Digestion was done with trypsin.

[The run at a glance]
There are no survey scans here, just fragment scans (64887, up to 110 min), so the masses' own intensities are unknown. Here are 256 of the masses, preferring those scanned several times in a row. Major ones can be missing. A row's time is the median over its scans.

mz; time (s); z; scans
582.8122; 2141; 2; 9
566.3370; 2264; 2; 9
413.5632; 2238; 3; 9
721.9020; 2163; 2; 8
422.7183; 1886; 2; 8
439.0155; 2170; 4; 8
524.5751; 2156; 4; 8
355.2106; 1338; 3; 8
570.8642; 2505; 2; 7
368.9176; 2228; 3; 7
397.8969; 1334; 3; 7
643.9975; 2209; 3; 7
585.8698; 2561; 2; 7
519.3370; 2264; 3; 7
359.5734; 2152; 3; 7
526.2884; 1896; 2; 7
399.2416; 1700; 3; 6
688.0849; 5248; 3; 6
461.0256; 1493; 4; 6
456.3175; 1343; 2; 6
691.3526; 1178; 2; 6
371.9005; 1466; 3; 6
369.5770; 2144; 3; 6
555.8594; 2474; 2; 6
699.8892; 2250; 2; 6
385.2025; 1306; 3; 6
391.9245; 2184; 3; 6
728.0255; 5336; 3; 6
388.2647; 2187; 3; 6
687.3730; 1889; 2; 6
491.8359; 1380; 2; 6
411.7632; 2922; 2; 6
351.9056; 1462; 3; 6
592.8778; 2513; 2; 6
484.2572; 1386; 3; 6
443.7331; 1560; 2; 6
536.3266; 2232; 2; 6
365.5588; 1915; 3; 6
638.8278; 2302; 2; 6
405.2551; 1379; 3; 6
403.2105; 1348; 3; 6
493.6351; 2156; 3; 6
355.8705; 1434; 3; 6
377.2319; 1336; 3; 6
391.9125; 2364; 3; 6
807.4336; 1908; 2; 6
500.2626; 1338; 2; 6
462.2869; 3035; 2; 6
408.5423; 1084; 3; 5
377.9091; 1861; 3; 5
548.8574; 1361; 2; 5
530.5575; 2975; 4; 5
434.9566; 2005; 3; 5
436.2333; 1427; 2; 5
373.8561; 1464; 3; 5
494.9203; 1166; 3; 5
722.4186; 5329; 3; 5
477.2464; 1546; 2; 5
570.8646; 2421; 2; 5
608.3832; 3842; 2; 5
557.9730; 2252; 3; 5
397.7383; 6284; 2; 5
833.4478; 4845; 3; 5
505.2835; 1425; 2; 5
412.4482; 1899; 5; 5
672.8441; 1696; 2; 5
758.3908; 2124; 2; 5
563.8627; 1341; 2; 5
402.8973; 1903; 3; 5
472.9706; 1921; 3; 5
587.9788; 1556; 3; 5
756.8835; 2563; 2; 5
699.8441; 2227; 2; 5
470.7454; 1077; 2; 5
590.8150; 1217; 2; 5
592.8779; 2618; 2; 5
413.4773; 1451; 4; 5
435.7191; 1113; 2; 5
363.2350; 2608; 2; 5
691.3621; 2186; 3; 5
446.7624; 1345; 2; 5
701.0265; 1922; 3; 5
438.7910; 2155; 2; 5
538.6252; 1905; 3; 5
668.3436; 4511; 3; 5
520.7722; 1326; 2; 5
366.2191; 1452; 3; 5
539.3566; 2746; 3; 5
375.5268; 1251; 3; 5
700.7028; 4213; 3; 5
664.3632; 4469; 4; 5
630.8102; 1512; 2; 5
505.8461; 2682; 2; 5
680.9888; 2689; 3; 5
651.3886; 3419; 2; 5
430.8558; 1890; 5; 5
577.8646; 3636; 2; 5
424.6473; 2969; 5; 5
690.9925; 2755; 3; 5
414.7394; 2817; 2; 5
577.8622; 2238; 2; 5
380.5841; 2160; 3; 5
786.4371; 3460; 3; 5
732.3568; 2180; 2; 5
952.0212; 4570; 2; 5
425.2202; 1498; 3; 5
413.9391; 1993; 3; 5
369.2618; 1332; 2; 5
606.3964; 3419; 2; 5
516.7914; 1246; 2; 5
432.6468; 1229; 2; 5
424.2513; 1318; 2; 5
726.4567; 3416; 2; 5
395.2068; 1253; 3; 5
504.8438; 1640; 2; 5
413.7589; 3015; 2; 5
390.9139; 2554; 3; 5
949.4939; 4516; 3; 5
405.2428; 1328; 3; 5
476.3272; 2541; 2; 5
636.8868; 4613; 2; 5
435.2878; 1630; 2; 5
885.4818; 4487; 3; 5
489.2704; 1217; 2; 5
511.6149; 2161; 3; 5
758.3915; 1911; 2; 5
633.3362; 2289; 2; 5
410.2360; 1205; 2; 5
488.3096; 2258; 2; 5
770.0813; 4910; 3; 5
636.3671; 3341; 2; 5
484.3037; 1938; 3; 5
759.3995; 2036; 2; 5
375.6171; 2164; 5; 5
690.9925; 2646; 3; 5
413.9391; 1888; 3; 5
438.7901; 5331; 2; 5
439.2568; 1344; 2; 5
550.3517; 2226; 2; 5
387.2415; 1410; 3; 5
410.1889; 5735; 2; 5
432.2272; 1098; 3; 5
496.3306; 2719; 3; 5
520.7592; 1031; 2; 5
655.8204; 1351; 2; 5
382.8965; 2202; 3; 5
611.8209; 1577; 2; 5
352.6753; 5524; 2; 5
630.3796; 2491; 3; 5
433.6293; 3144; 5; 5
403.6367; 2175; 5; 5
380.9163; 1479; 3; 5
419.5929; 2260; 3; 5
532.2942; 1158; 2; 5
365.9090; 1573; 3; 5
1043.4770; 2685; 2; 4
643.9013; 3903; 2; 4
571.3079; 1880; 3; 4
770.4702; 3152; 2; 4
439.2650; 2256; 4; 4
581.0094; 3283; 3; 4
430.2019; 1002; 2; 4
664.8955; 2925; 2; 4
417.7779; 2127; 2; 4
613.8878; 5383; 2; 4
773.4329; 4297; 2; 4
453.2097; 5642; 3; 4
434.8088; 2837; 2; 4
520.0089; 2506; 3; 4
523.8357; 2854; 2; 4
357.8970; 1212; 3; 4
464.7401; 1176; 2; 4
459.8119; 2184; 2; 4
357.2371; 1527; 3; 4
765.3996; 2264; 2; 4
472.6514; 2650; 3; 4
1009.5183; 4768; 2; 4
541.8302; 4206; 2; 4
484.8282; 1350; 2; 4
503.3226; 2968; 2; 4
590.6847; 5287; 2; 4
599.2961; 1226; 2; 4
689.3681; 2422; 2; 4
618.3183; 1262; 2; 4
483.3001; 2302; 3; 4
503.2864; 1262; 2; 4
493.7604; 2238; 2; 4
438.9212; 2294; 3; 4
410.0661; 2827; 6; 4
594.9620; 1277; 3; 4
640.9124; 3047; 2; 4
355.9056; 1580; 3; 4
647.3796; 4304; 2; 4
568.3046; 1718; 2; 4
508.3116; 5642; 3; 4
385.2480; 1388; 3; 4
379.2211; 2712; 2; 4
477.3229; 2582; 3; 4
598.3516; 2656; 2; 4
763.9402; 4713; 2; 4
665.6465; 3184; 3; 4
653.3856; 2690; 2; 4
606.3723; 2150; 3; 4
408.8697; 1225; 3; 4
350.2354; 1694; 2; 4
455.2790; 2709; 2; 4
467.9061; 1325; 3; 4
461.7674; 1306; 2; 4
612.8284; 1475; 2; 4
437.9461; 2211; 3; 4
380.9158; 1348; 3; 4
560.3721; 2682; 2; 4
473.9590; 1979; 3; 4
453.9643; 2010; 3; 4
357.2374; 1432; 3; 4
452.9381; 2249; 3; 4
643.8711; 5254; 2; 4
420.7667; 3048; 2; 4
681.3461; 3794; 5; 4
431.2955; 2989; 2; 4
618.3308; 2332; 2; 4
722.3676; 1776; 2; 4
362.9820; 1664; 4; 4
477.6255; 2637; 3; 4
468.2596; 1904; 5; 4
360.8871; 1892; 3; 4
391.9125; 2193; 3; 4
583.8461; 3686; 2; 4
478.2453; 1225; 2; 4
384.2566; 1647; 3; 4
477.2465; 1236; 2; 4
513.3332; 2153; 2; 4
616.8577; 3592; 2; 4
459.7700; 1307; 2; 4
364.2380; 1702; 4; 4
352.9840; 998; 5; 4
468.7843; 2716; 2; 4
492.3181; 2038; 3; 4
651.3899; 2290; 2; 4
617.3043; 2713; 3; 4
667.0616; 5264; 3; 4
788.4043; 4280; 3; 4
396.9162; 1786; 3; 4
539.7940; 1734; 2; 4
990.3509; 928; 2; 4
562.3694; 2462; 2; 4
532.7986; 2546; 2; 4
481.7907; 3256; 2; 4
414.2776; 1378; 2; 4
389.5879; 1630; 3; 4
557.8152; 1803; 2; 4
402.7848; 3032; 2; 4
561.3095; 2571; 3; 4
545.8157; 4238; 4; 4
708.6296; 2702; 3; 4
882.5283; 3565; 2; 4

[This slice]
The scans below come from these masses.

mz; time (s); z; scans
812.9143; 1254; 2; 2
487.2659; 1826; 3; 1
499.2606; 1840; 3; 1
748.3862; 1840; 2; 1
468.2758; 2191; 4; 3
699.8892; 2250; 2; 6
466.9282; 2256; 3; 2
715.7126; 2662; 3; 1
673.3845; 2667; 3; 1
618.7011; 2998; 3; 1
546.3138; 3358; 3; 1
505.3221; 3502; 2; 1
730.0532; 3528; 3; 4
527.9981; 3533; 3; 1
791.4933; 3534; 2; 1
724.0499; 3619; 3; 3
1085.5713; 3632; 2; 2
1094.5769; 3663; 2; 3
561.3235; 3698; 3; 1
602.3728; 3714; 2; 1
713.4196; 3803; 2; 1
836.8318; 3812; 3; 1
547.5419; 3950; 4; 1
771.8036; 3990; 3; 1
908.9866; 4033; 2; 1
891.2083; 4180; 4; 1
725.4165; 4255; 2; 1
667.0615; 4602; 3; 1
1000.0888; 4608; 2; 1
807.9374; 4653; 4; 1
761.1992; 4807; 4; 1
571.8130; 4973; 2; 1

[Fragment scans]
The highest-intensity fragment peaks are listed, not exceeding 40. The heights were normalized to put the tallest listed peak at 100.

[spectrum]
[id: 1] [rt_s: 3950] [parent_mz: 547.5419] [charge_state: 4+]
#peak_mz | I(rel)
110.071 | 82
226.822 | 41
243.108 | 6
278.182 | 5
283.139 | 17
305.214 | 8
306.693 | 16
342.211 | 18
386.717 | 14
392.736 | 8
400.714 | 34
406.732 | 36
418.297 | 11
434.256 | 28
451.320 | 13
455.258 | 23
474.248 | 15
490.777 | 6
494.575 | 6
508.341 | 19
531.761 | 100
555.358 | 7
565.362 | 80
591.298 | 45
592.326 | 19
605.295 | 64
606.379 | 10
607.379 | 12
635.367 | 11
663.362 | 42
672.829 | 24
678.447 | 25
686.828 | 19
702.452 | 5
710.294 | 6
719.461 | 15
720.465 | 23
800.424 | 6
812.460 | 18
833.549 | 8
Plausible peptides:
1. [TMTpro]-ETGAHFDFYHLGGK[TMTpro] - 99%
Interpreted peaks: 531.761 (b7 2+), 110.071 (imm. H), 565.362 (y3), 605.295 (b8 2+), 663.362 (b4), 400.714 (b5 2+), 434.256 (b1), 678.447 (y4), 686.828 (b9 2+), 508.341 (y2), 592.326 (b3), 474.248 (b6 2+), 451.320 (y1), 635.367 (a4), 305.214 (whole tag), 800.424 (b5)

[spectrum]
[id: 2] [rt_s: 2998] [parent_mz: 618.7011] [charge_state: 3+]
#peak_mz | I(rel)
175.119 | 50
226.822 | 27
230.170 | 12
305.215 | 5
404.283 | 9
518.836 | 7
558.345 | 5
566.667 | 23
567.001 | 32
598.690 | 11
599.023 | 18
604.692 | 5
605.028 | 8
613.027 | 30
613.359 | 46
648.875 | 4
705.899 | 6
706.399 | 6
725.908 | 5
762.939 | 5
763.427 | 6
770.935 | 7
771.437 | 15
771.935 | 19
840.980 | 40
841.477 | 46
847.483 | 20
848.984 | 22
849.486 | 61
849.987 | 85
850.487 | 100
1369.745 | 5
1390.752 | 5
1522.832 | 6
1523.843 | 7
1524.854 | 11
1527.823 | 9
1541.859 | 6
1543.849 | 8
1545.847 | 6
Plausible peptides:
1. [TMTpro]-VK[TMTpro]AEMENLRR - 90%
Interpreted peaks: 175.119 (y1), 613.359 (precursor-NH3 3+ isotope), 613.027 (precursor-NH3 3+), 404.283 (b1), 518.836 (b4 2+), 706.399 (b7 2+ isotope), 705.899 (b7 2+), 305.215 (whole tag), 558.345 (y4), 725.908 (y9 2+), 648.875 (b6 2+)

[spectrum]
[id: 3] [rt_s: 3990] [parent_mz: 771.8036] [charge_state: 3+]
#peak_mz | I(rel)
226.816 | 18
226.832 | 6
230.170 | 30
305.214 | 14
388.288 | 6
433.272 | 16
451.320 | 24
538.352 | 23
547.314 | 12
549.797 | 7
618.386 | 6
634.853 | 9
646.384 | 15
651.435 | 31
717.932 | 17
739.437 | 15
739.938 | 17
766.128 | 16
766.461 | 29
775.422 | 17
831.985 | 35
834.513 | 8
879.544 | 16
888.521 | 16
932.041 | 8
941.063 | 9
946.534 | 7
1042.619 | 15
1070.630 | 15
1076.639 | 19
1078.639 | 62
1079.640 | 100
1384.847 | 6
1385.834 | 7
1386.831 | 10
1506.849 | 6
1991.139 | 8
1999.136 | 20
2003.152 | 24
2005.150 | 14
Plausible peptides:
1. [TMTpro]-QNVELNK[TMTpro]LDLSK[TMTpro] - 99%
Interpreted peaks: 831.985 (b9 2+), 651.435 (y3), 766.461 (y4), 451.320 (y1), 538.352 (y2), 717.932 (b7 2+), 775.422 (b4), 766.128 (precursor-NH3 3+), 433.272 (b1), 879.544 (y5), 646.384 (b3), 305.214 (whole tag), 547.314 (b2), 941.063 (y11 2+), 834.513 (y9 2+), 932.041 (b11 2+), 618.386 (a3)

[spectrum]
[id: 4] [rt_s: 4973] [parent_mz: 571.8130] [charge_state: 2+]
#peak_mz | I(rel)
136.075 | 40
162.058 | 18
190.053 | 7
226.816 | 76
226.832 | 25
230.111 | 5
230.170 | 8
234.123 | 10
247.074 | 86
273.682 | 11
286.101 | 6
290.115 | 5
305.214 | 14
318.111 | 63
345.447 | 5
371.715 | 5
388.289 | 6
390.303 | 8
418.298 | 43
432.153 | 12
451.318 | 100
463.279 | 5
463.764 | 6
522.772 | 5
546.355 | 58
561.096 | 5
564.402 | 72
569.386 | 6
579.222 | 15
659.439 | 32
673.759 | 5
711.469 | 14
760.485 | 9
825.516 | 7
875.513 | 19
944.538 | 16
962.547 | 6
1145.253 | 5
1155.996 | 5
Plausible peptides:
1. [Acetyl]-M[Oxidation]AGFNIK[TMTpro] - 85%
2. [Acetyl]-M[Oxidation]AGNFIK[TMTpro] - 15%
The order of two neighbouring residues is in doubt.
Interpreted peaks, taking the likeliest candidate: 451.318 (y1), 564.402 (y2), 318.111 (b3), 162.058 (a1), 579.222 (b5), 305.214 (whole tag), 190.053 (b1), 825.516 (y4), 290.115 (a3)

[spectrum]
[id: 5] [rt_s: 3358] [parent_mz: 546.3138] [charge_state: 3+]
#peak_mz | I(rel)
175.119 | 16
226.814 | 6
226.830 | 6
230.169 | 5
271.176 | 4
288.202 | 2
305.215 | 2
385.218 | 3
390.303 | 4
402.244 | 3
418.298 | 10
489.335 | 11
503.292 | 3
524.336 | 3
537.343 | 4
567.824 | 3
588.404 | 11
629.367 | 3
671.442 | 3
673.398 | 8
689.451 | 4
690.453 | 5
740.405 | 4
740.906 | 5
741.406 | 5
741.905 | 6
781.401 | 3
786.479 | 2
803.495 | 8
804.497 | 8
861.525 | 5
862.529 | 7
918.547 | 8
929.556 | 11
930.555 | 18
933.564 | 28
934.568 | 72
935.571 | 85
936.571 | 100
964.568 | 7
Plausible peptides:
1. [TMTpro]-RGQPLFMTVQR - 90%
Interpreted peaks: 175.119 (y1), 503.292 (y4), 567.824 (b7 2+), 781.401 (y6), 385.218 (y3-NH3), 402.244 (y3), 629.367 (b3-NH3), 305.215 (whole tag)
Probable second peptide in the scan: [TMTpro]-IAVTNLR (2+, m/z 545.85): 288.202 (y2), 489.335 (b2), 588.404 (b3), 673.398 (y6), 689.451 (b4), 803.495 (b5)

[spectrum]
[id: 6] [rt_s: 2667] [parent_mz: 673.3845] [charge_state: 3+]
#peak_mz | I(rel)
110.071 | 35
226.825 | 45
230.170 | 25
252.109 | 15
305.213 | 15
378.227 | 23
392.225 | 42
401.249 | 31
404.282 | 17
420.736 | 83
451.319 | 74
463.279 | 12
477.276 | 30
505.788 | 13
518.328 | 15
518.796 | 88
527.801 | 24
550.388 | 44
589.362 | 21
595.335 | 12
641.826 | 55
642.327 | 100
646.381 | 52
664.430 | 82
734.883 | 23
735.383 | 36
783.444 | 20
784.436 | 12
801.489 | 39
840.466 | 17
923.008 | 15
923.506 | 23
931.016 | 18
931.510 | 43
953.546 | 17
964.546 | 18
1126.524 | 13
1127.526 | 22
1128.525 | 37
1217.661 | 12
Plausible peptides:
1. [TMTpro]-VNAGHGLTYHNVK[TMTpro] - 99%
Interpreted peaks: 518.796 (b8-H2O 2+), 420.736 (b6 2+), 664.430 (y3), 451.319 (y1), 646.381 (b4), 550.388 (y2), 392.225 (b5 2+), 801.489 (y4), 735.383 (b11 2+ isotope), 110.071 (imm. H), 401.249 (y4 2+), 477.276 (b7 2+), 527.801 (b8 2+), 734.883 (b11 2+), 589.362 (b3), 783.444 (b5), 964.546 (y5), 404.282 (b1), 953.546 (b7), 840.466 (b6), 252.109 (internal HN), 305.213 (whole tag), 518.328 (b2), 1217.661 (b9)

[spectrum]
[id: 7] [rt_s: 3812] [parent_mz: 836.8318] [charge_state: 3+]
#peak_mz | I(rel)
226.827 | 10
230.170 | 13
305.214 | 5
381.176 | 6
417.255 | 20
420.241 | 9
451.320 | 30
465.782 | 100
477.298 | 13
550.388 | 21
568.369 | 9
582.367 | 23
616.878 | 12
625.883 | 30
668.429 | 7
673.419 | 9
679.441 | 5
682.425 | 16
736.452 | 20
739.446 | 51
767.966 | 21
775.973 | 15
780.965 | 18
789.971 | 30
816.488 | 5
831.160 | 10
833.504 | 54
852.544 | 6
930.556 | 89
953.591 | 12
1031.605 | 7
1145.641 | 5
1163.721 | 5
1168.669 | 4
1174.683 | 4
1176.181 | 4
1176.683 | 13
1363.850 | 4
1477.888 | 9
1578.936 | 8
Plausible peptides:
1. [TMTpro]-DK[TMTpro]TPLSLNTPPGEVK[TMTpro] - 99%
Interpreted peaks: 465.782 (y6 2+), 930.556 (y6), 833.504 (y5), 739.446 (b8 2+), 451.320 (y1), 625.883 (b6 2+), 789.971 (b9 2+), 582.367 (b5 2+), 550.388 (y2), 736.452 (y4), 417.255 (y5 2+), 780.965 (b9-H2O 2+), 682.425 (b7 2+), 477.298 (b3 2+), 616.878 (b6-H2O 2+), 953.591 (b3), 831.160 (precursor-NH3 3+), 1477.888 (b8), 420.241 (b1), 673.419 (b7-H2O 2+), 1578.936 (b9), 1031.605 (y7), 852.544 (b2), 381.176 (internal PPGE), 1145.641 (y8), 1163.721 (b5), 305.214 (whole tag), 1363.850 (b7)

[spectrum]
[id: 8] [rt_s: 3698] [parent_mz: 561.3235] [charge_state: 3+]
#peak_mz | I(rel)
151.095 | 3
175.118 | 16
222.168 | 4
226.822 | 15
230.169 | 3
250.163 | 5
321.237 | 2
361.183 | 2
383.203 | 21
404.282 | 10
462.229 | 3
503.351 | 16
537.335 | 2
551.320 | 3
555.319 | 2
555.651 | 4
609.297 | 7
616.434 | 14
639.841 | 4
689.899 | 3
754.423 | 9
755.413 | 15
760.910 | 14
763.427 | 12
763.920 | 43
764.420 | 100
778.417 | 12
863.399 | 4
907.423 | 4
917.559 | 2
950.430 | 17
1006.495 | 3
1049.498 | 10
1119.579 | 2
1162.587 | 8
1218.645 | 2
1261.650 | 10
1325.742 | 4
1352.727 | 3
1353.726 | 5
Plausible peptides:
1. [TMTpro]-VVLVSDRFTGER - 99%
Interpreted peaks: 383.203 (y6 2+), 950.430 (y8-NH3), 175.118 (y1), 503.351 (b2), 616.434 (b3), 1049.498 (y9-NH3), 404.282 (b1), 1261.650 (y11-NH3), 754.423 (b11 2+), 1162.587 (y10-NH3), 609.297 (y5), 863.399 (y7-NH3), 555.651 (precursor-NH3 3+), 639.841 (y11 2+), 462.229 (y4), 689.899 (b10 2+), 361.183 (y3), 555.319 (precursor-H2O 3+), 537.335 (b7 2+), 917.559 (b6)

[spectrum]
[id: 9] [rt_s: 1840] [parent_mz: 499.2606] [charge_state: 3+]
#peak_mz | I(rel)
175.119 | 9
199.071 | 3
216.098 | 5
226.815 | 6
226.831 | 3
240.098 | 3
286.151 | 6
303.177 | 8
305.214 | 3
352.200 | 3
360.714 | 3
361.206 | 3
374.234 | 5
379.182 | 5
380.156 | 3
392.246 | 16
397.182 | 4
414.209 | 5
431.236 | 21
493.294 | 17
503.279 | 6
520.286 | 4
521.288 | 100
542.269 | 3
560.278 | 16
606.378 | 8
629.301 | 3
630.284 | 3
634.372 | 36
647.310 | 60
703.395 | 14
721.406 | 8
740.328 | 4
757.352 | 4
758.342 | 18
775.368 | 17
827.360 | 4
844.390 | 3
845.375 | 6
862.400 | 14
Plausible peptides:
1. [TMTpro]-SELSQSEQQR - 99%
Interpreted peaks: 521.288 (b2), 647.310 (y5), 634.372 (b3), 431.236 (y3), 758.342 (y6-NH3), 493.294 (a2), 775.368 (y6), 560.278 (y4), 392.246 (b1), 862.400 (y7), 703.395 (b4-H2O), 175.119 (y1), 721.406 (b4), 606.378 (a3), 303.177 (y2), 286.151 (y2-NH3), 503.279 (b2-H2O), 845.375 (y7-NH3), 379.182 (y6-H2O 2+), 414.209 (y3-NH3), 216.098 (internal SQ), 757.352 (y6-H2O), 630.284 (y5-NH3), 629.301 (y5-H2O), 542.269 (y4-H2O), 305.214 (whole tag), 844.390 (y7-H2O)

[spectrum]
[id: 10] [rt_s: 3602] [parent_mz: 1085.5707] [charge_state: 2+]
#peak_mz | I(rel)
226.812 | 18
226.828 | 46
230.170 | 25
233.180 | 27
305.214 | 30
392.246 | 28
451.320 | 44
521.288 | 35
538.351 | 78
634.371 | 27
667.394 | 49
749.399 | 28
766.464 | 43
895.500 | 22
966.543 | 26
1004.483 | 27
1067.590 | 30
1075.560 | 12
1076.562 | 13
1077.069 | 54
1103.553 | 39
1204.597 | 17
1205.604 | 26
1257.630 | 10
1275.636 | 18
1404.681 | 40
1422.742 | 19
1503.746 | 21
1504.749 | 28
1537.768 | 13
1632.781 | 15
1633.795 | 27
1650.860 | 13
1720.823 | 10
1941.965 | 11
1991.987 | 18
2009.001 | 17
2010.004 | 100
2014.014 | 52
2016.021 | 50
Plausible peptides:
1. [TMTpro]-SELDN[Ammonia-loss]GTVTAEVESK[TMTpro] - 70%
2. something else - 30%
Interpreted peaks: 538.351 (y2), 667.394 (y3), 451.320 (y1), 766.464 (y4), 1404.681 (b11), 1103.553 (b8), 521.288 (b2), 305.214 (whole tag), 1067.590 (y7), 1504.749 (b12 isotope), 749.399 (b4), 392.246 (b1), 1633.795 (b13 isotope), 1004.483 (b7), 634.371 (b3), 966.543 (y6), 895.500 (y5), 1503.746 (b12), 1275.636 (b10), 1204.597 (b9), 1632.781 (b13), 1076.562 (precursor-H2O 2+), 1075.560 (a8), 1257.630 (b10-H2O)

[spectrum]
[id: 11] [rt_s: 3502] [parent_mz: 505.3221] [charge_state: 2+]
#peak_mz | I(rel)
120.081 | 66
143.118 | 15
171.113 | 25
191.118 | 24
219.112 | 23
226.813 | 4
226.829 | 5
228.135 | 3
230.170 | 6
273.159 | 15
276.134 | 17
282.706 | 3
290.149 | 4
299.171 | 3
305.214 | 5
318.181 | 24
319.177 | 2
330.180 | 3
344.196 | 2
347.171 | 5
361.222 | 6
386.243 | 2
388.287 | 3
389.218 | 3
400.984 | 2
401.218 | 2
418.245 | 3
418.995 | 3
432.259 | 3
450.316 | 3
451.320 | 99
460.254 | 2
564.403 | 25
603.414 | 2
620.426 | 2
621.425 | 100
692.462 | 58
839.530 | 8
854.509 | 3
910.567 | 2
Plausible peptides:
1. VAFAGLK[TMTpro] - 99%
Interpreted peaks: 621.425 (y3), 451.320 (y1), 120.081 (imm. F), 692.462 (y4), 171.113 (b2), 564.403 (y2), 318.181 (b3), 191.118 (internal AF-CO), 219.112 (internal AF), 276.134 (internal FAG), 143.118 (a2), 839.530 (y5), 361.222 (a4), 347.171 (internal AFAG), 305.214 (whole tag), 290.149 (internal AFA), 389.218 (b4), 910.567 (y6), 603.414 (y3-H2O)

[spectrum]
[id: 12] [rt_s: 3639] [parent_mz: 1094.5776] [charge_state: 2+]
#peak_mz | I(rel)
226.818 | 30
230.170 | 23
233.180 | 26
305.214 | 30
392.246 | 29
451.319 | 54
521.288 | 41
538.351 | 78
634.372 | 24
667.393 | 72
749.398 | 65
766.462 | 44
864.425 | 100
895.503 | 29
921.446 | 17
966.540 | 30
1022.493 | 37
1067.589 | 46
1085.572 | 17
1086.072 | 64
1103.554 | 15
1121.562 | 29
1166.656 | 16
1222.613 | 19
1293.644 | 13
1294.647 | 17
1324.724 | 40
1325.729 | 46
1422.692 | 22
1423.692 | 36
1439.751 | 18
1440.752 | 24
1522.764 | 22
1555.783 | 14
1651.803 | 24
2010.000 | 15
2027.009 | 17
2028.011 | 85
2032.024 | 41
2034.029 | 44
Plausible peptides:
1. [TMTpro]-SELDN[Deamidated]GTVTAEVESK[TMTpro] - 99%
Interpreted peaks: 864.425 (b5), 538.351 (y2), 667.393 (y3), 749.398 (b4), 451.319 (y1), 1325.729 (y10 isotope), 1067.589 (y7), 766.462 (y4), 521.288 (b2), 1324.724 (y10), 1022.493 (b7), 1423.692 (b11 isotope), 305.214 (whole tag), 966.540 (y6), 895.503 (y5), 392.246 (b1), 1121.562 (b8), 634.372 (b3), 1440.752 (y11 isotope), 1422.692 (b11), 1222.613 (b9), 1439.751 (y11), 1294.647 (b10 isotope), 921.446 (b6), 1085.572 (precursor-H2O 2+), 1166.656 (y8), 1103.554 (b8-H2O), 1293.644 (b10)

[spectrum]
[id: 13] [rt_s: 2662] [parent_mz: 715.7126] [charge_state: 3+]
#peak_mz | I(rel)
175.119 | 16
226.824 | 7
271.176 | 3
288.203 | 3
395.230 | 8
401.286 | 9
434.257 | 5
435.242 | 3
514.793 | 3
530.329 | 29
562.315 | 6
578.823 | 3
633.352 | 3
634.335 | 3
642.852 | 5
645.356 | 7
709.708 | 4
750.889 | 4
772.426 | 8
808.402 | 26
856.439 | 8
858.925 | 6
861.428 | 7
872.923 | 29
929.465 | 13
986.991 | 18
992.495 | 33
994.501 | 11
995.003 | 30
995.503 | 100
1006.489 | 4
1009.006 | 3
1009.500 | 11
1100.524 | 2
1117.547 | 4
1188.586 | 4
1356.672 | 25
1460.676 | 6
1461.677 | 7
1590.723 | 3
Plausible peptides:
1. [TMTpro]-EQARPAAQQSEDELLR - 99%
Interpreted peaks: 530.329 (y4), 872.923 (b13 2+), 808.402 (b12 2+), 1356.672 (y12), 175.119 (y1), 929.465 (b14 2+), 401.286 (y3), 395.230 (b4 2+), 772.426 (b4-NH3), 856.439 (y15 2+), 861.428 (y7), 645.356 (y5), 562.315 (b2), 642.852 (b9 2+), 434.257 (b1), 1188.586 (y10), 750.889 (b11 2+), 1117.547 (y9), 709.708 (precursor-H2O 3+), 578.823 (b8 2+), 271.176 (y2-NH3), 435.242 (b5-NH3 2+), 288.203 (y2), 633.352 (b3), 514.793 (b7 2+), 634.335 (b9-NH3 2+), 1100.524 (y9-NH3)

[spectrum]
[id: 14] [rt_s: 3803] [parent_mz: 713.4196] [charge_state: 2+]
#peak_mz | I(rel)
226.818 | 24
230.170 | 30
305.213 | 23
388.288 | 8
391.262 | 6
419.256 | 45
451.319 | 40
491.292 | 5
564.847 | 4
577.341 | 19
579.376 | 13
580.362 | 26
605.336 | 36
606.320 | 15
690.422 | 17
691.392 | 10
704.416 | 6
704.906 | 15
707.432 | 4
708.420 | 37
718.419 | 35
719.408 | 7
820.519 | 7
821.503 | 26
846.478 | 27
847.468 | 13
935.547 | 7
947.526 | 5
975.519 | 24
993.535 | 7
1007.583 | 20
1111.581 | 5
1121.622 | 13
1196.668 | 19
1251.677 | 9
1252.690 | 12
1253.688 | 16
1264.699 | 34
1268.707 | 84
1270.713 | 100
Plausible peptides:
1. [TMTpro]-WDLQGAK[TMTpro] - 99%
Interpreted peaks: 451.319 (y1), 975.519 (b6), 305.213 (whole tag), 606.320 (b2), 704.906 (precursor-NH3 2+), 579.376 (y3), 847.468 (b4), 820.519 (y5), 719.408 (b3), 935.547 (y6), 704.416 (precursor-H2O 2+), 491.292 (b1), 947.526 (a6), 707.432 (y4)

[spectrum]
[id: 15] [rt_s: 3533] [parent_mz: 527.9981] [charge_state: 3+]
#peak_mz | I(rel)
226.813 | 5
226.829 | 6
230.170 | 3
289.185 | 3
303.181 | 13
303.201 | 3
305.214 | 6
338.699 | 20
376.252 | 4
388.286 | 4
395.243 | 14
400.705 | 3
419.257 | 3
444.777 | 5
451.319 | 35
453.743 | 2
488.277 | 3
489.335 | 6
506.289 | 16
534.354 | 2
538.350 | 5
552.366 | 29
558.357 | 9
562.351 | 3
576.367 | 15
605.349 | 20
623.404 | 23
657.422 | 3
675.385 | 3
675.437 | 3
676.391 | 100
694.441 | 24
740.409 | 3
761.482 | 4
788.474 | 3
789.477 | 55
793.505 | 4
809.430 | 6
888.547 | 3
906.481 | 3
Plausible peptides:
1. [TMTpro]-NSVAIVAATK[TMTpro] - 99%
Interpreted peaks: 676.391 (b4), 789.477 (b5), 451.319 (y1), 552.366 (y2), 694.441 (y4), 623.404 (y3), 506.289 (b2), 305.214 (whole tag), 793.505 (y5), 761.482 (a5), 419.257 (b1), 888.547 (b6), 303.201 (y3-H2O 2+), 488.277 (b2-H2O), 534.354 (y2-H2O)

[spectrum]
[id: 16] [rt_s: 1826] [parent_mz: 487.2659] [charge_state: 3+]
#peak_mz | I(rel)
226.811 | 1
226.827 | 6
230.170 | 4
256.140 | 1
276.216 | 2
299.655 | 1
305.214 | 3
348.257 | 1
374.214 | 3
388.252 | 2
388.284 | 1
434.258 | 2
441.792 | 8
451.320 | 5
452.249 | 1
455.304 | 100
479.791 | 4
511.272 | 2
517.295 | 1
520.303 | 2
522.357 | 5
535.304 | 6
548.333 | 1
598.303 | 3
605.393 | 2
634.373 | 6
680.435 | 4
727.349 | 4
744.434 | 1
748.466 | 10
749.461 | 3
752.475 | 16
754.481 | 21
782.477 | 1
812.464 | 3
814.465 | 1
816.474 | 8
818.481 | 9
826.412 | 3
Plausible peptides:
1. [TMTpro]-ETVVESHAQR - 90%
Interpreted peaks: 535.304 (b2), 634.373 (b3), 727.349 (y6), 374.214 (y3), 598.303 (y5), 826.412 (y7), 305.214 (whole tag), 434.258 (b1), 511.272 (y4), 299.655 (y5 2+), 256.140 (y4 2+), 517.295 (b2-H2O)

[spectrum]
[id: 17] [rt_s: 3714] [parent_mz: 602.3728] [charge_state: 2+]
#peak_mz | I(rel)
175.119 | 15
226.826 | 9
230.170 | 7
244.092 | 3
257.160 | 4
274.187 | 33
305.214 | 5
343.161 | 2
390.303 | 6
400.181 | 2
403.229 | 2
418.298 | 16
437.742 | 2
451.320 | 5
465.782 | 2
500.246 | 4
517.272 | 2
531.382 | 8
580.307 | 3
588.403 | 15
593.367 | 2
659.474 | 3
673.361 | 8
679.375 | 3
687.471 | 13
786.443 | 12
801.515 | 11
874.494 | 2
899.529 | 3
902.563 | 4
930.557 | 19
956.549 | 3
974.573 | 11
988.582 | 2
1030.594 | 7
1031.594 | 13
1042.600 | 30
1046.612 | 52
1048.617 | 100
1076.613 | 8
Plausible peptides:
1. [TMTpro]-LLGVNEVR - 99%
Interpreted peaks: 274.187 (y2), 930.557 (b6), 418.298 (b1), 588.403 (b3), 175.119 (y1), 687.471 (b4), 786.443 (y7), 801.515 (b5), 531.382 (b2), 673.361 (y6), 390.303 (a1), 305.214 (whole tag), 500.246 (y4-NH3), 257.160 (y2-NH3), 902.563 (a6), 659.474 (a4), 343.161 (internal VNE), 517.272 (y4), 593.367 (precursor-H2O 2+), 403.229 (y3), 400.181 (internal GVNE)

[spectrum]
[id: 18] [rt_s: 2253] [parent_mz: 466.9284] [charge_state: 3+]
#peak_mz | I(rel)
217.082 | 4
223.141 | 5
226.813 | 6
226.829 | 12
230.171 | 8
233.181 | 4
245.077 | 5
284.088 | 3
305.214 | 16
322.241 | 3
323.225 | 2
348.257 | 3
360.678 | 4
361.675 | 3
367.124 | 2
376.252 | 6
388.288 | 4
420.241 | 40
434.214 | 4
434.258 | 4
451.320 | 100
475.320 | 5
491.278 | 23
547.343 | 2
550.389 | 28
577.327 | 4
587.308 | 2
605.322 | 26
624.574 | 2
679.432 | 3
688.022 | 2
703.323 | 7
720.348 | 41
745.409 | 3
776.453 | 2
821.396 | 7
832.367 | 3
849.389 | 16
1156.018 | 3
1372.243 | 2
Plausible peptides:
1. [TMTpro]-DANDEVK[TMTpro] - 99%
Interpreted peaks: 451.320 (y1), 720.348 (b4), 420.241 (b1), 550.389 (y2), 605.322 (b3), 491.278 (b2), 849.389 (b5), 305.214 (whole tag), 703.323 (b4-NH3), 821.396 (a5), 245.077 (internal DE), 217.082 (internal DE-CO), 577.327 (a3), 832.367 (b5-NH3), 679.432 (y3), 776.453 (y4-H2O), 587.308 (b3-H2O)

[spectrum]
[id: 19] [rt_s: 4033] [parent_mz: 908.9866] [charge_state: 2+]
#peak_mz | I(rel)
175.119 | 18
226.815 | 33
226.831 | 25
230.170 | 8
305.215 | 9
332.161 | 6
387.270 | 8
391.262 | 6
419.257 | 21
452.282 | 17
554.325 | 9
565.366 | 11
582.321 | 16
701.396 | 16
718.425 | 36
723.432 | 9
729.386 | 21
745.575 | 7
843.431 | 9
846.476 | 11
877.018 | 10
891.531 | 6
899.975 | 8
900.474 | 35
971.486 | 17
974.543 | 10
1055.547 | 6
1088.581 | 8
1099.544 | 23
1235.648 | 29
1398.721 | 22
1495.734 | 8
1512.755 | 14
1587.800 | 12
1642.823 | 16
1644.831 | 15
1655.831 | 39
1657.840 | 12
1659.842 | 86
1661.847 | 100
Plausible peptides:
1. [TMTpro]-NYFNQQPAYVLR - 99%
Interpreted peaks: 718.425 (y6), 900.474 (precursor-NH3 2+), 1235.648 (y10), 1099.544 (b6), 1398.721 (y11), 419.257 (b1), 729.386 (b3), 175.119 (y1), 971.486 (b5), 582.321 (b2), 701.396 (a3), 1512.755 (b10-NH3), 846.476 (y7), 974.543 (y8), 554.325 (a2), 843.431 (b4), 305.215 (whole tag), 1088.581 (y9), 387.270 (y3), 899.975 (precursor-H2O 2+), 391.262 (a1), 332.161 (internal PAY)

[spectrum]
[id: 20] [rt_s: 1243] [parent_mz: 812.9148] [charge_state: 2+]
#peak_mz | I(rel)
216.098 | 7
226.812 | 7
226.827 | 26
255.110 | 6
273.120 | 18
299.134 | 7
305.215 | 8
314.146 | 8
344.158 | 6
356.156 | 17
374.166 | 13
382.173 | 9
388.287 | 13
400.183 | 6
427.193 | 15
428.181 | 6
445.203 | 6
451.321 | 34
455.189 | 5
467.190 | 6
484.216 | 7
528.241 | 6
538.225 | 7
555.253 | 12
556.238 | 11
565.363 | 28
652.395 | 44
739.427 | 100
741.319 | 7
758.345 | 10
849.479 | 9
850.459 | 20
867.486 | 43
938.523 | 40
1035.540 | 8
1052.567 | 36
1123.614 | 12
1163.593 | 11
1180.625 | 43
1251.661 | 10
Plausible peptides:
1. TGNTAGANAQSSNK[TMTpro] - 99%
Interpreted peaks: 739.427 (y4), 652.395 (y3), 867.486 (y5), 1180.625 (y9), 938.523 (y6), 1052.567 (y7), 451.321 (y1), 565.363 (y2), 850.459 (y5-NH3), 273.120 (b3), 356.156 (b4-H2O), 427.193 (b5-H2O), 374.166 (b4), 555.253 (b7-H2O), 1123.614 (y8), 1163.593 (y9-NH3), 556.238 (b7-NH3), 1251.661 (y10), 758.345 (b9), 849.479 (y5-H2O), 314.146 (internal NAQ), 305.215 (whole tag), 1035.540 (y7-NH3), 484.216 (b6-H2O), 741.319 (b9-NH3), 216.098 (internal NT), 255.110 (b3-H2O), 445.203 (b5), 428.181 (b5-NH3), 344.158 (internal GNTA)

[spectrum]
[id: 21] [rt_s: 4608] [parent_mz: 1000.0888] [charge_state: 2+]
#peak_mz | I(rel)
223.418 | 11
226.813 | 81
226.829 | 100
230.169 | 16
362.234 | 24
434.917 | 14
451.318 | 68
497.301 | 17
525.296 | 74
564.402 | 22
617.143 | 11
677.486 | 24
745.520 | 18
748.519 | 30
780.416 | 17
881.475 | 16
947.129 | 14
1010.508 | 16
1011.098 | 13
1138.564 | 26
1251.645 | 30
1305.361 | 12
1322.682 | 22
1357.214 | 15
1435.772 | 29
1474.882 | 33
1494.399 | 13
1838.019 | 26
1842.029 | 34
Plausible peptides:
1. [TMTpro]-GYPSATEQIALLK[TMTpro] - 99%
Interpreted peaks: 525.296 (b2), 451.318 (y1), 1474.882 (y11), 1251.645 (b9), 748.519 (y4), 1435.772 (b11), 1138.564 (b8), 677.486 (y3), 362.234 (b1), 1322.682 (b10), 564.402 (y2), 497.301 (a2), 780.416 (b5), 1010.508 (b7), 881.475 (b6)

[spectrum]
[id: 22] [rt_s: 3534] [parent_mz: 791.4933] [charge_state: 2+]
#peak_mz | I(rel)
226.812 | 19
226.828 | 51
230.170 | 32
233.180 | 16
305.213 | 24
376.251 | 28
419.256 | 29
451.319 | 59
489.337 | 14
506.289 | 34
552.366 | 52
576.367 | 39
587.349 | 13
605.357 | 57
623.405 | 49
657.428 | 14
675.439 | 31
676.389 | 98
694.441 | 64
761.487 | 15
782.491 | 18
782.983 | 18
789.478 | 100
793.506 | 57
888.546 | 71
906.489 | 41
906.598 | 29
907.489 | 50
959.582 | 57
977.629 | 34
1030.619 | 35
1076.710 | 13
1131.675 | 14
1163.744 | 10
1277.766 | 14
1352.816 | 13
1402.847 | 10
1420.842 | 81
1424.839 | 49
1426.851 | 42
The same neutral mass as scan 15, in a different charge state and at about the same time. Shared peaks include scan 15's b4, b5, b6, y1, y2, y3, y4 and y5.
Plausible peptides:
1. [TMTpro]-NSVAIVAATK[TMTpro] - 99%
Interpreted peaks: 789.478 (b5), 676.389 (b4), 888.546 (b6), 694.441 (y4), 451.319 (y1), 793.506 (y5), 605.357 (b3), 959.582 (b7), 552.366 (y2), 623.405 (y3), 1030.619 (b8), 977.629 (y7), 506.289 (b2), 906.598 (y6), 419.256 (b1), 305.213 (whole tag), 782.491 (precursor-H2O 2+), 782.983 (precursor-NH3 2+), 761.487 (a5), 1131.675 (b9), 587.349 (b3-H2O)

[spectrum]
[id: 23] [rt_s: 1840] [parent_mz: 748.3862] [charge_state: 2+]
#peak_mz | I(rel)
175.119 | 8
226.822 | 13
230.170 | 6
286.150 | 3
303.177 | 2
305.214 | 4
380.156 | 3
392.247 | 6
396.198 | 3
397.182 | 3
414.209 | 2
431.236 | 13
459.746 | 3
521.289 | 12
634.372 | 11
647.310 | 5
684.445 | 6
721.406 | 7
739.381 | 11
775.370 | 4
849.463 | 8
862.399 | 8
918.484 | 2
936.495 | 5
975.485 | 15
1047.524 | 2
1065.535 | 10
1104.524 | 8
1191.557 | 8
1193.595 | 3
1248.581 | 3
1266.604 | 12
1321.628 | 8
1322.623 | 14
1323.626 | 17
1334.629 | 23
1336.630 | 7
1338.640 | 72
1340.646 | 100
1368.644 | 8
The same neutral mass as scan 9, in a different charge state and at about the same time. Shared peaks include scan 9's b3, b4, y1, y2, y3, y5, y6 and y7.
Plausible peptides:
1. [TMTpro]-SELSQSEQQR - 99%
Interpreted peaks: 975.485 (y8), 431.236 (y3), 521.289 (b2), 634.372 (b3), 739.381 (precursor-H2O 2+), 1065.535 (b7), 849.463 (b5), 175.119 (y1), 862.399 (y7), 1104.524 (y9), 721.406 (b4), 392.247 (b1), 936.495 (b6), 647.310 (y5), 775.370 (y6), 305.214 (whole tag), 286.150 (y2-NH3), 1193.595 (b8), 918.484 (b6-H2O), 303.177 (y2), 414.209 (y3-NH3), 1047.524 (b7-H2O)

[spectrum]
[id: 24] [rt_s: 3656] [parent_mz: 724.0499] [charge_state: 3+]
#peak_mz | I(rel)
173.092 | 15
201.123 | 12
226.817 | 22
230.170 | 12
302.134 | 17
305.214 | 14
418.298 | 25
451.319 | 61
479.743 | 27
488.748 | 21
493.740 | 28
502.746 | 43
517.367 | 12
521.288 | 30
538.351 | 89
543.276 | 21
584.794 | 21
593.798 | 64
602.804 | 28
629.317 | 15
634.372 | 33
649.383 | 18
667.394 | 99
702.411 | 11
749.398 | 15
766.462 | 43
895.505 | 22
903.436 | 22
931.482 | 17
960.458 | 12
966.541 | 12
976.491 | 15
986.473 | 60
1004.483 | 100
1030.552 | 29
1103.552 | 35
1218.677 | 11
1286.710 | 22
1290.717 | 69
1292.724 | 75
Against scan 12, this peptide measures about 18.01 Da lighter. The peaks in common include scan 12's b3, b4, y1, y2, y3, y4, y5 and y6. Shifted by that mass: scan 12's b6 to 903.436, b7 to 1004.483, b8 to 1103.552.
Plausible peptides:
1. [TMTpro]-SELDN[Ammonia-loss]GTVTAEVESK[TMTpro] - 75%
2. something else - 25%
Interpreted peaks: 1004.483 (b7), 667.394 (y3), 538.351 (y2), 451.319 (y1), 986.473 (b7-H2O), 766.462 (y4), 1103.552 (b8), 634.372 (b3), 521.288 (b2), 895.505 (y5), 903.436 (b6), 649.383 (y3-H2O), 302.134 (internal TAE), 173.092 (internal TA), 749.398 (b4), 976.491 (a7), 305.214 (whole tag), 966.541 (y6), 201.123 (internal TV)

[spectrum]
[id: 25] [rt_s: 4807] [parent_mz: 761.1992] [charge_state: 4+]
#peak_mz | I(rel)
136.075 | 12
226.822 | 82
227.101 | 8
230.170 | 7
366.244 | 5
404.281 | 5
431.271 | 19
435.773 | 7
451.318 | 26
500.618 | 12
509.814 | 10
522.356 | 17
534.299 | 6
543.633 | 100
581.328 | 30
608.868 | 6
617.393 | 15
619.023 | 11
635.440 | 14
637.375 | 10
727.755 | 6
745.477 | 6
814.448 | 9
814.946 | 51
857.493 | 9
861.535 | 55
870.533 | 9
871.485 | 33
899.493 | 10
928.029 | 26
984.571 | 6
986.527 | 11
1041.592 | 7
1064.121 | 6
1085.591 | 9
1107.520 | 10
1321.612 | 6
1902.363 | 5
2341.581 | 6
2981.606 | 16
Plausible peptides:
1. [TMTpro]-HK[TMTpro]GSPTGPEEILINVPELAK[TMTpro] - 99%
Interpreted peaks: 543.633 (b10 3+), 861.535 (y5), 814.946 (b10 2+), 871.485 (b11 2+), 581.328 (b11 3+), 928.029 (b12 2+), 451.318 (y1), 431.271 (y5 2+), 522.356 (y2), 635.440 (y3), 500.618 (b9 3+), 619.023 (b12 3+), 637.375 (b7 2+), 509.814 (b4 2+), 227.101 (internal PE), 1041.592 (b14 2+), 727.755 (b15 3+), 608.868 (b6 2+), 984.571 (b13 2+)

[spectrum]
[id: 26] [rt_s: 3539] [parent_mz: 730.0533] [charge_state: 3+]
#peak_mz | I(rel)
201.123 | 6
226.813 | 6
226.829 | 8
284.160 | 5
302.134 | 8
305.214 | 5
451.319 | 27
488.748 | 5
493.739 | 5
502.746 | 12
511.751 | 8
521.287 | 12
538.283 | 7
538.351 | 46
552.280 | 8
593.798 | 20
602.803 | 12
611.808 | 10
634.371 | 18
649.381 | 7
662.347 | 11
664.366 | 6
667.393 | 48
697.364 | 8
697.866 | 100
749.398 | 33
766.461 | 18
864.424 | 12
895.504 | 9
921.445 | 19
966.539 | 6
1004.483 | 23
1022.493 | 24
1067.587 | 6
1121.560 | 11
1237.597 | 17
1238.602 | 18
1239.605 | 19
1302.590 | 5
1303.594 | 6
The same neutral mass as scan 12, in a different charge state, but 2 min earlier. The peaks in common include scan 12's b8, y1, y2, y3, y4, y5, y6 and y7.
Plausible peptides:
1. [TMTpro]-SELDN[Deamidated]GTVTAEVESK[TMTpro] - 99%
Interpreted peaks: 667.393 (y3), 538.351 (y2), 749.398 (b4), 451.319 (y1), 1022.493 (b7), 1004.483 (b7-H2O), 921.445 (b6), 634.371 (b3), 766.461 (y4), 864.424 (b5), 521.287 (b2), 1121.560 (b8), 895.504 (y5), 302.134 (internal TAE), 649.381 (y3-H2O), 201.123 (internal TV), 1067.587 (y7), 966.539 (y6), 305.214 (whole tag)

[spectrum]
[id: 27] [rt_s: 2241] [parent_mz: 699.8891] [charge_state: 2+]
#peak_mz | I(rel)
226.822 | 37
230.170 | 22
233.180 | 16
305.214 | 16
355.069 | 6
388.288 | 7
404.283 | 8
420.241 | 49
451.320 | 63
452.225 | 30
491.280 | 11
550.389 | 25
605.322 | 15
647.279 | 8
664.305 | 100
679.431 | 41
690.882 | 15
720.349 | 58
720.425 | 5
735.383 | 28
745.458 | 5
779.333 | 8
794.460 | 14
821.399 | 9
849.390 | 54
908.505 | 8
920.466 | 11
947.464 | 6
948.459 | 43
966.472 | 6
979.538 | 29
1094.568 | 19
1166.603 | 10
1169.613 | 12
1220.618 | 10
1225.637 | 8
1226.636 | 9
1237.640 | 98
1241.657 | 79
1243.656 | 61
Same neutral mass as scan 18, at another charge and at about the same time. Recurring here: scan 18's b1, b2, b3, b4, b5, y1, y2 and y3.
Plausible peptides:
1. [TMTpro]-DANDEVK[TMTpro] - 99%
Interpreted peaks: 451.320 (y1), 720.349 (b4), 849.390 (b5), 420.241 (b1), 948.459 (b6), 679.431 (y3), 979.538 (y6), 550.389 (y2), 305.214 (whole tag), 605.322 (b3), 690.882 (precursor-H2O 2+), 794.460 (y4), 491.280 (b2), 920.466 (a6), 821.399 (a5), 908.505 (y5)
Probable second peptide in the scan: [TMTpro]-VTDDPDYNR (2+, m/z 699.84): 452.225 (y3), 664.305 (y5), 735.383 (b4), 779.333 (y6), 947.464 (b6)

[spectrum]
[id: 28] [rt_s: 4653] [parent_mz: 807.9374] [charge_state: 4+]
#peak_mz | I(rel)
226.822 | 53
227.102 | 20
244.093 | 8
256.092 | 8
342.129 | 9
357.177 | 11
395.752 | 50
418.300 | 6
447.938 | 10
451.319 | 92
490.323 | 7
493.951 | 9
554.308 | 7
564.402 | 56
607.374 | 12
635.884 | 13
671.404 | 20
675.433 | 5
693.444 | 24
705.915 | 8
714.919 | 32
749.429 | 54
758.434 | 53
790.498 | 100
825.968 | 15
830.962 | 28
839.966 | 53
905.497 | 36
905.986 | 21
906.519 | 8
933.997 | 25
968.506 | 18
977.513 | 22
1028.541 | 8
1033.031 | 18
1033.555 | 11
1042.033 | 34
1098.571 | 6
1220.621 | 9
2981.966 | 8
Plausible peptides:
1. [TMTpro]-LK[TMTpro]EFSGASSYMGSELQDPEIK[TMTpro] - 99%
Interpreted peaks: 790.498 (y4), 451.319 (y1), 564.402 (y2), 749.429 (b9-H2O 2+), 839.966 (b10 2+), 758.434 (b9 2+), 395.752 (y4 2+), 1042.033 (b14 2+), 714.919 (b8 2+), 830.962 (b10-H2O 2+), 933.997 (b12 2+), 693.444 (y3), 977.513 (b13 2+), 671.404 (b7 2+), 227.102 (internal PE), 1033.031 (b14-H2O 2+), 968.506 (b13-H2O 2+), 635.884 (b6 2+), 607.374 (b5 2+), 357.177 (internal LQD), 342.129 (internal DPE), 705.915 (b8-H2O 2+), 244.093 (internal QD), 490.323 (b3 2+), 418.300 (b1), 1098.571 (b15 2+), 675.433 (y3-H2O)

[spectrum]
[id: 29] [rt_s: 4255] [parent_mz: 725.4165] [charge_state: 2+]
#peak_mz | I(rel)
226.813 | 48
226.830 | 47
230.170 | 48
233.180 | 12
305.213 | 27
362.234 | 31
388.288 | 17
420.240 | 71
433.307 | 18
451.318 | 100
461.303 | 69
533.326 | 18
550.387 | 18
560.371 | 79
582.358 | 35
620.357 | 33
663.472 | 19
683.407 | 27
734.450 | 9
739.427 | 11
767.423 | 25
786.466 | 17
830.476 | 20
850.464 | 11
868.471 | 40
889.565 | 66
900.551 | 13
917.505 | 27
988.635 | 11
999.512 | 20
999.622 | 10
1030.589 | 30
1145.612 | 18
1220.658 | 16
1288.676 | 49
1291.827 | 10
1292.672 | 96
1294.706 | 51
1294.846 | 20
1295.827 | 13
Plausible peptides:
1. [TMTpro]-DLSFTMK[TMTpro] - 99%
Interpreted peaks: 451.318 (y1), 420.240 (b1), 868.471 (b5), 582.358 (y2), 620.357 (b3), 1030.589 (y6), 683.407 (y3), 917.505 (y5), 305.213 (whole tag), 767.423 (b4), 999.512 (b6), 830.476 (y4), 533.326 (b2), 433.307 (y1-H2O), 850.464 (b5-H2O), 739.427 (a4)

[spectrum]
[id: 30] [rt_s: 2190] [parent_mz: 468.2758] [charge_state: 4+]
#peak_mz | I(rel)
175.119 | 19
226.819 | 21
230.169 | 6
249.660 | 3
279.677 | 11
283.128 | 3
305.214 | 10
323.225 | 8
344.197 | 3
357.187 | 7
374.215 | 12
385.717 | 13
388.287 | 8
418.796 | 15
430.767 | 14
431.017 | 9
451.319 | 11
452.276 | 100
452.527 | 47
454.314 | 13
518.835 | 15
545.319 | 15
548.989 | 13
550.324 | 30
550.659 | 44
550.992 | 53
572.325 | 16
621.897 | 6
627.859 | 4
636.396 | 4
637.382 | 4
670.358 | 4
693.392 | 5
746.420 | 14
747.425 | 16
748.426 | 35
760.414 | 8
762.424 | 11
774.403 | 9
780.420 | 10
Plausible peptides:
1. [TMTpro]-VK[TMTpro]AEM[Oxidation]ENLRR - 90%
Interpreted peaks: 452.276 (precursor-CH4SO 4+), 452.527 (precursor-CH4SO 4+ isotope), 175.119 (y1), 418.796 (b2 2+), 518.835 (b4 2+), 454.314 (b3 2+), 279.677 (y4 2+), 305.214 (whole tag), 670.358 (y5-NH3), 344.197 (y5 2+)

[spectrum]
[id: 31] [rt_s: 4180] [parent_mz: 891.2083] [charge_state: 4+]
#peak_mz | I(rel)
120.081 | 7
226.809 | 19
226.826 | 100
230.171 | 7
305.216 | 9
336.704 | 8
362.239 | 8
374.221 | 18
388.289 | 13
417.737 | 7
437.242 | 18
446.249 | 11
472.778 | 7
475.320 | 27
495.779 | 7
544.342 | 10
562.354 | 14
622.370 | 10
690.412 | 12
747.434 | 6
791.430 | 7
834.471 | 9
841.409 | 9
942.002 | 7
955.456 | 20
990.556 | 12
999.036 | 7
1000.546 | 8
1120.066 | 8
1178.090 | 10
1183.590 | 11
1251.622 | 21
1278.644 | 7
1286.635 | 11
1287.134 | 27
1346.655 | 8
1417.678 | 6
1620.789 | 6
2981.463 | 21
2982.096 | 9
Plausible peptides:
1. [TMTpro]-GLSQGSGVAFDNEK[TMTpro]FAYNINNNGHMLR - 90%
Interpreted peaks: 1287.134 (y19 2+ isotope), 475.320 (b2), 955.456 (y8), 562.354 (b3), 990.556 (b8), 690.412 (b4), 1286.635 (y19 2+), 544.342 (b3-H2O), 305.216 (whole tag), 841.409 (y7), 834.471 (b6), 362.239 (b1), 1120.066 (y16 2+), 120.081 (imm. F), 747.434 (b5)

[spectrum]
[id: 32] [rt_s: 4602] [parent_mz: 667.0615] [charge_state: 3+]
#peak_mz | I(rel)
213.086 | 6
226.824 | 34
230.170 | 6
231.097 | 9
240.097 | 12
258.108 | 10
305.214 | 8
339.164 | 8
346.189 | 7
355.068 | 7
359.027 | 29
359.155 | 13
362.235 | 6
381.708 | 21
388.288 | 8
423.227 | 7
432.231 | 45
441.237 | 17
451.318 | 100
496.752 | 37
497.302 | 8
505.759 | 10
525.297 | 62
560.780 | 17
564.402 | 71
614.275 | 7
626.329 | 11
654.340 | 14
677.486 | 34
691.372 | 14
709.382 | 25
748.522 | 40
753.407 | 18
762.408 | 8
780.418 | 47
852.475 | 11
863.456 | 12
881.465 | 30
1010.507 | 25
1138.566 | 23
Same neutral mass as scan 21, in a different charge state and at about the same time. The peaks in common include scan 21's b5, b6, b7, b8, y1, y2, y3 and y4.
Plausible peptides:
1. [TMTpro]-GYPSATEQIALLK[TMTpro] - 99%
Interpreted peaks: 451.318 (y1), 564.402 (y2), 525.297 (b2), 780.418 (b5), 748.522 (y4), 677.486 (y3), 881.465 (b6), 1010.507 (b7), 709.382 (b4), 1138.566 (b8), 691.372 (b4-H2O), 359.155 (internal TEQ), 240.097 (internal EQ-H2O), 863.456 (b6-H2O), 258.108 (internal EQ), 231.097 (internal TE), 305.214 (whole tag), 762.408 (b5-H2O), 497.302 (a2), 614.275 (internal PSATEQ), 213.086 (internal TE-H2O), 362.235 (b1)

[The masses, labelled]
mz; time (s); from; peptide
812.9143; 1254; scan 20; TGNTAGANAQSSNK[TMTpro]
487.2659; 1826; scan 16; [TMTpro]-ETVVESHAQR
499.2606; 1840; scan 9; [TMTpro]-SELSQSEQQR
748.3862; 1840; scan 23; [TMTpro]-SELSQSEQQR
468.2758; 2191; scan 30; [TMTpro]-VK[TMTpro]AEM[Oxidation]ENLRR
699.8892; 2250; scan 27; [TMTpro]-DANDEVK[TMTpro]
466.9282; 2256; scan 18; [TMTpro]-DANDEVK[TMTpro]
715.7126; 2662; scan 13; [TMTpro]-EQARPAAQQSEDELLR
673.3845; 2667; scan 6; [TMTpro]-VNAGHGLTYHNVK[TMTpro]
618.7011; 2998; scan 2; [TMTpro]-VK[TMTpro]AEMENLRR
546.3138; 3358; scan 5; [TMTpro]-RGQPLFMTVQR
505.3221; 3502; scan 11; VAFAGLK[TMTpro]
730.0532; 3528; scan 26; [TMTpro]-SELDN[Deamidated]GTVTAEVESK[TMTpro]
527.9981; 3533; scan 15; [TMTpro]-NSVAIVAATK[TMTpro]
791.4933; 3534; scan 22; [TMTpro]-NSVAIVAATK[TMTpro]
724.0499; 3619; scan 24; [TMTpro]-SELDN[Ammonia-loss]GTVTAEVESK[TMTpro] (uncertain)
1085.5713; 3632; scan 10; [TMTpro]-SELDN[Ammonia-loss]GTVTAEVESK[TMTpro] (uncertain)
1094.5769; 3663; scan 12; [TMTpro]-SELDN[Deamidated]GTVTAEVESK[TMTpro]
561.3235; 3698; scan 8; [TMTpro]-VVLVSDRFTGER
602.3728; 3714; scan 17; [TMTpro]-LLGVNEVR
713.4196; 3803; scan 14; [TMTpro]-WDLQGAK[TMTpro]
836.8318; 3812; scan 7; [TMTpro]-DK[TMTpro]TPLSLNTPPGEVK[TMTpro]
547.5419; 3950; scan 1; [TMTpro]-ETGAHFDFYHLGGK[TMTpro]
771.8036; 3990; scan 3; [TMTpro]-QNVELNK[TMTpro]LDLSK[TMTpro]
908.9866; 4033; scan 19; [TMTpro]-NYFNQQPAYVLR
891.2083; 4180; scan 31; [TMTpro]-GLSQGSGVAFDNEK[TMTpro]FAYNINNNGHMLR
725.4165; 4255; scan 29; [TMTpro]-DLSFTMK[TMTpro]
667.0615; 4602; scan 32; [TMTpro]-GYPSATEQIALLK[TMTpro]
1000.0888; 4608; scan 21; [TMTpro]-GYPSATEQIALLK[TMTpro]
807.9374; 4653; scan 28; [TMTpro]-LK[TMTpro]EFSGASSYMGSELQDPEIK[TMTpro]
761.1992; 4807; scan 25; [TMTpro]-HK[TMTpro]GSPTGPEEILINVPELAK[TMTpro]
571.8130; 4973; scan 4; [Acetyl]-M[Oxidation]AGFNIK[TMTpro]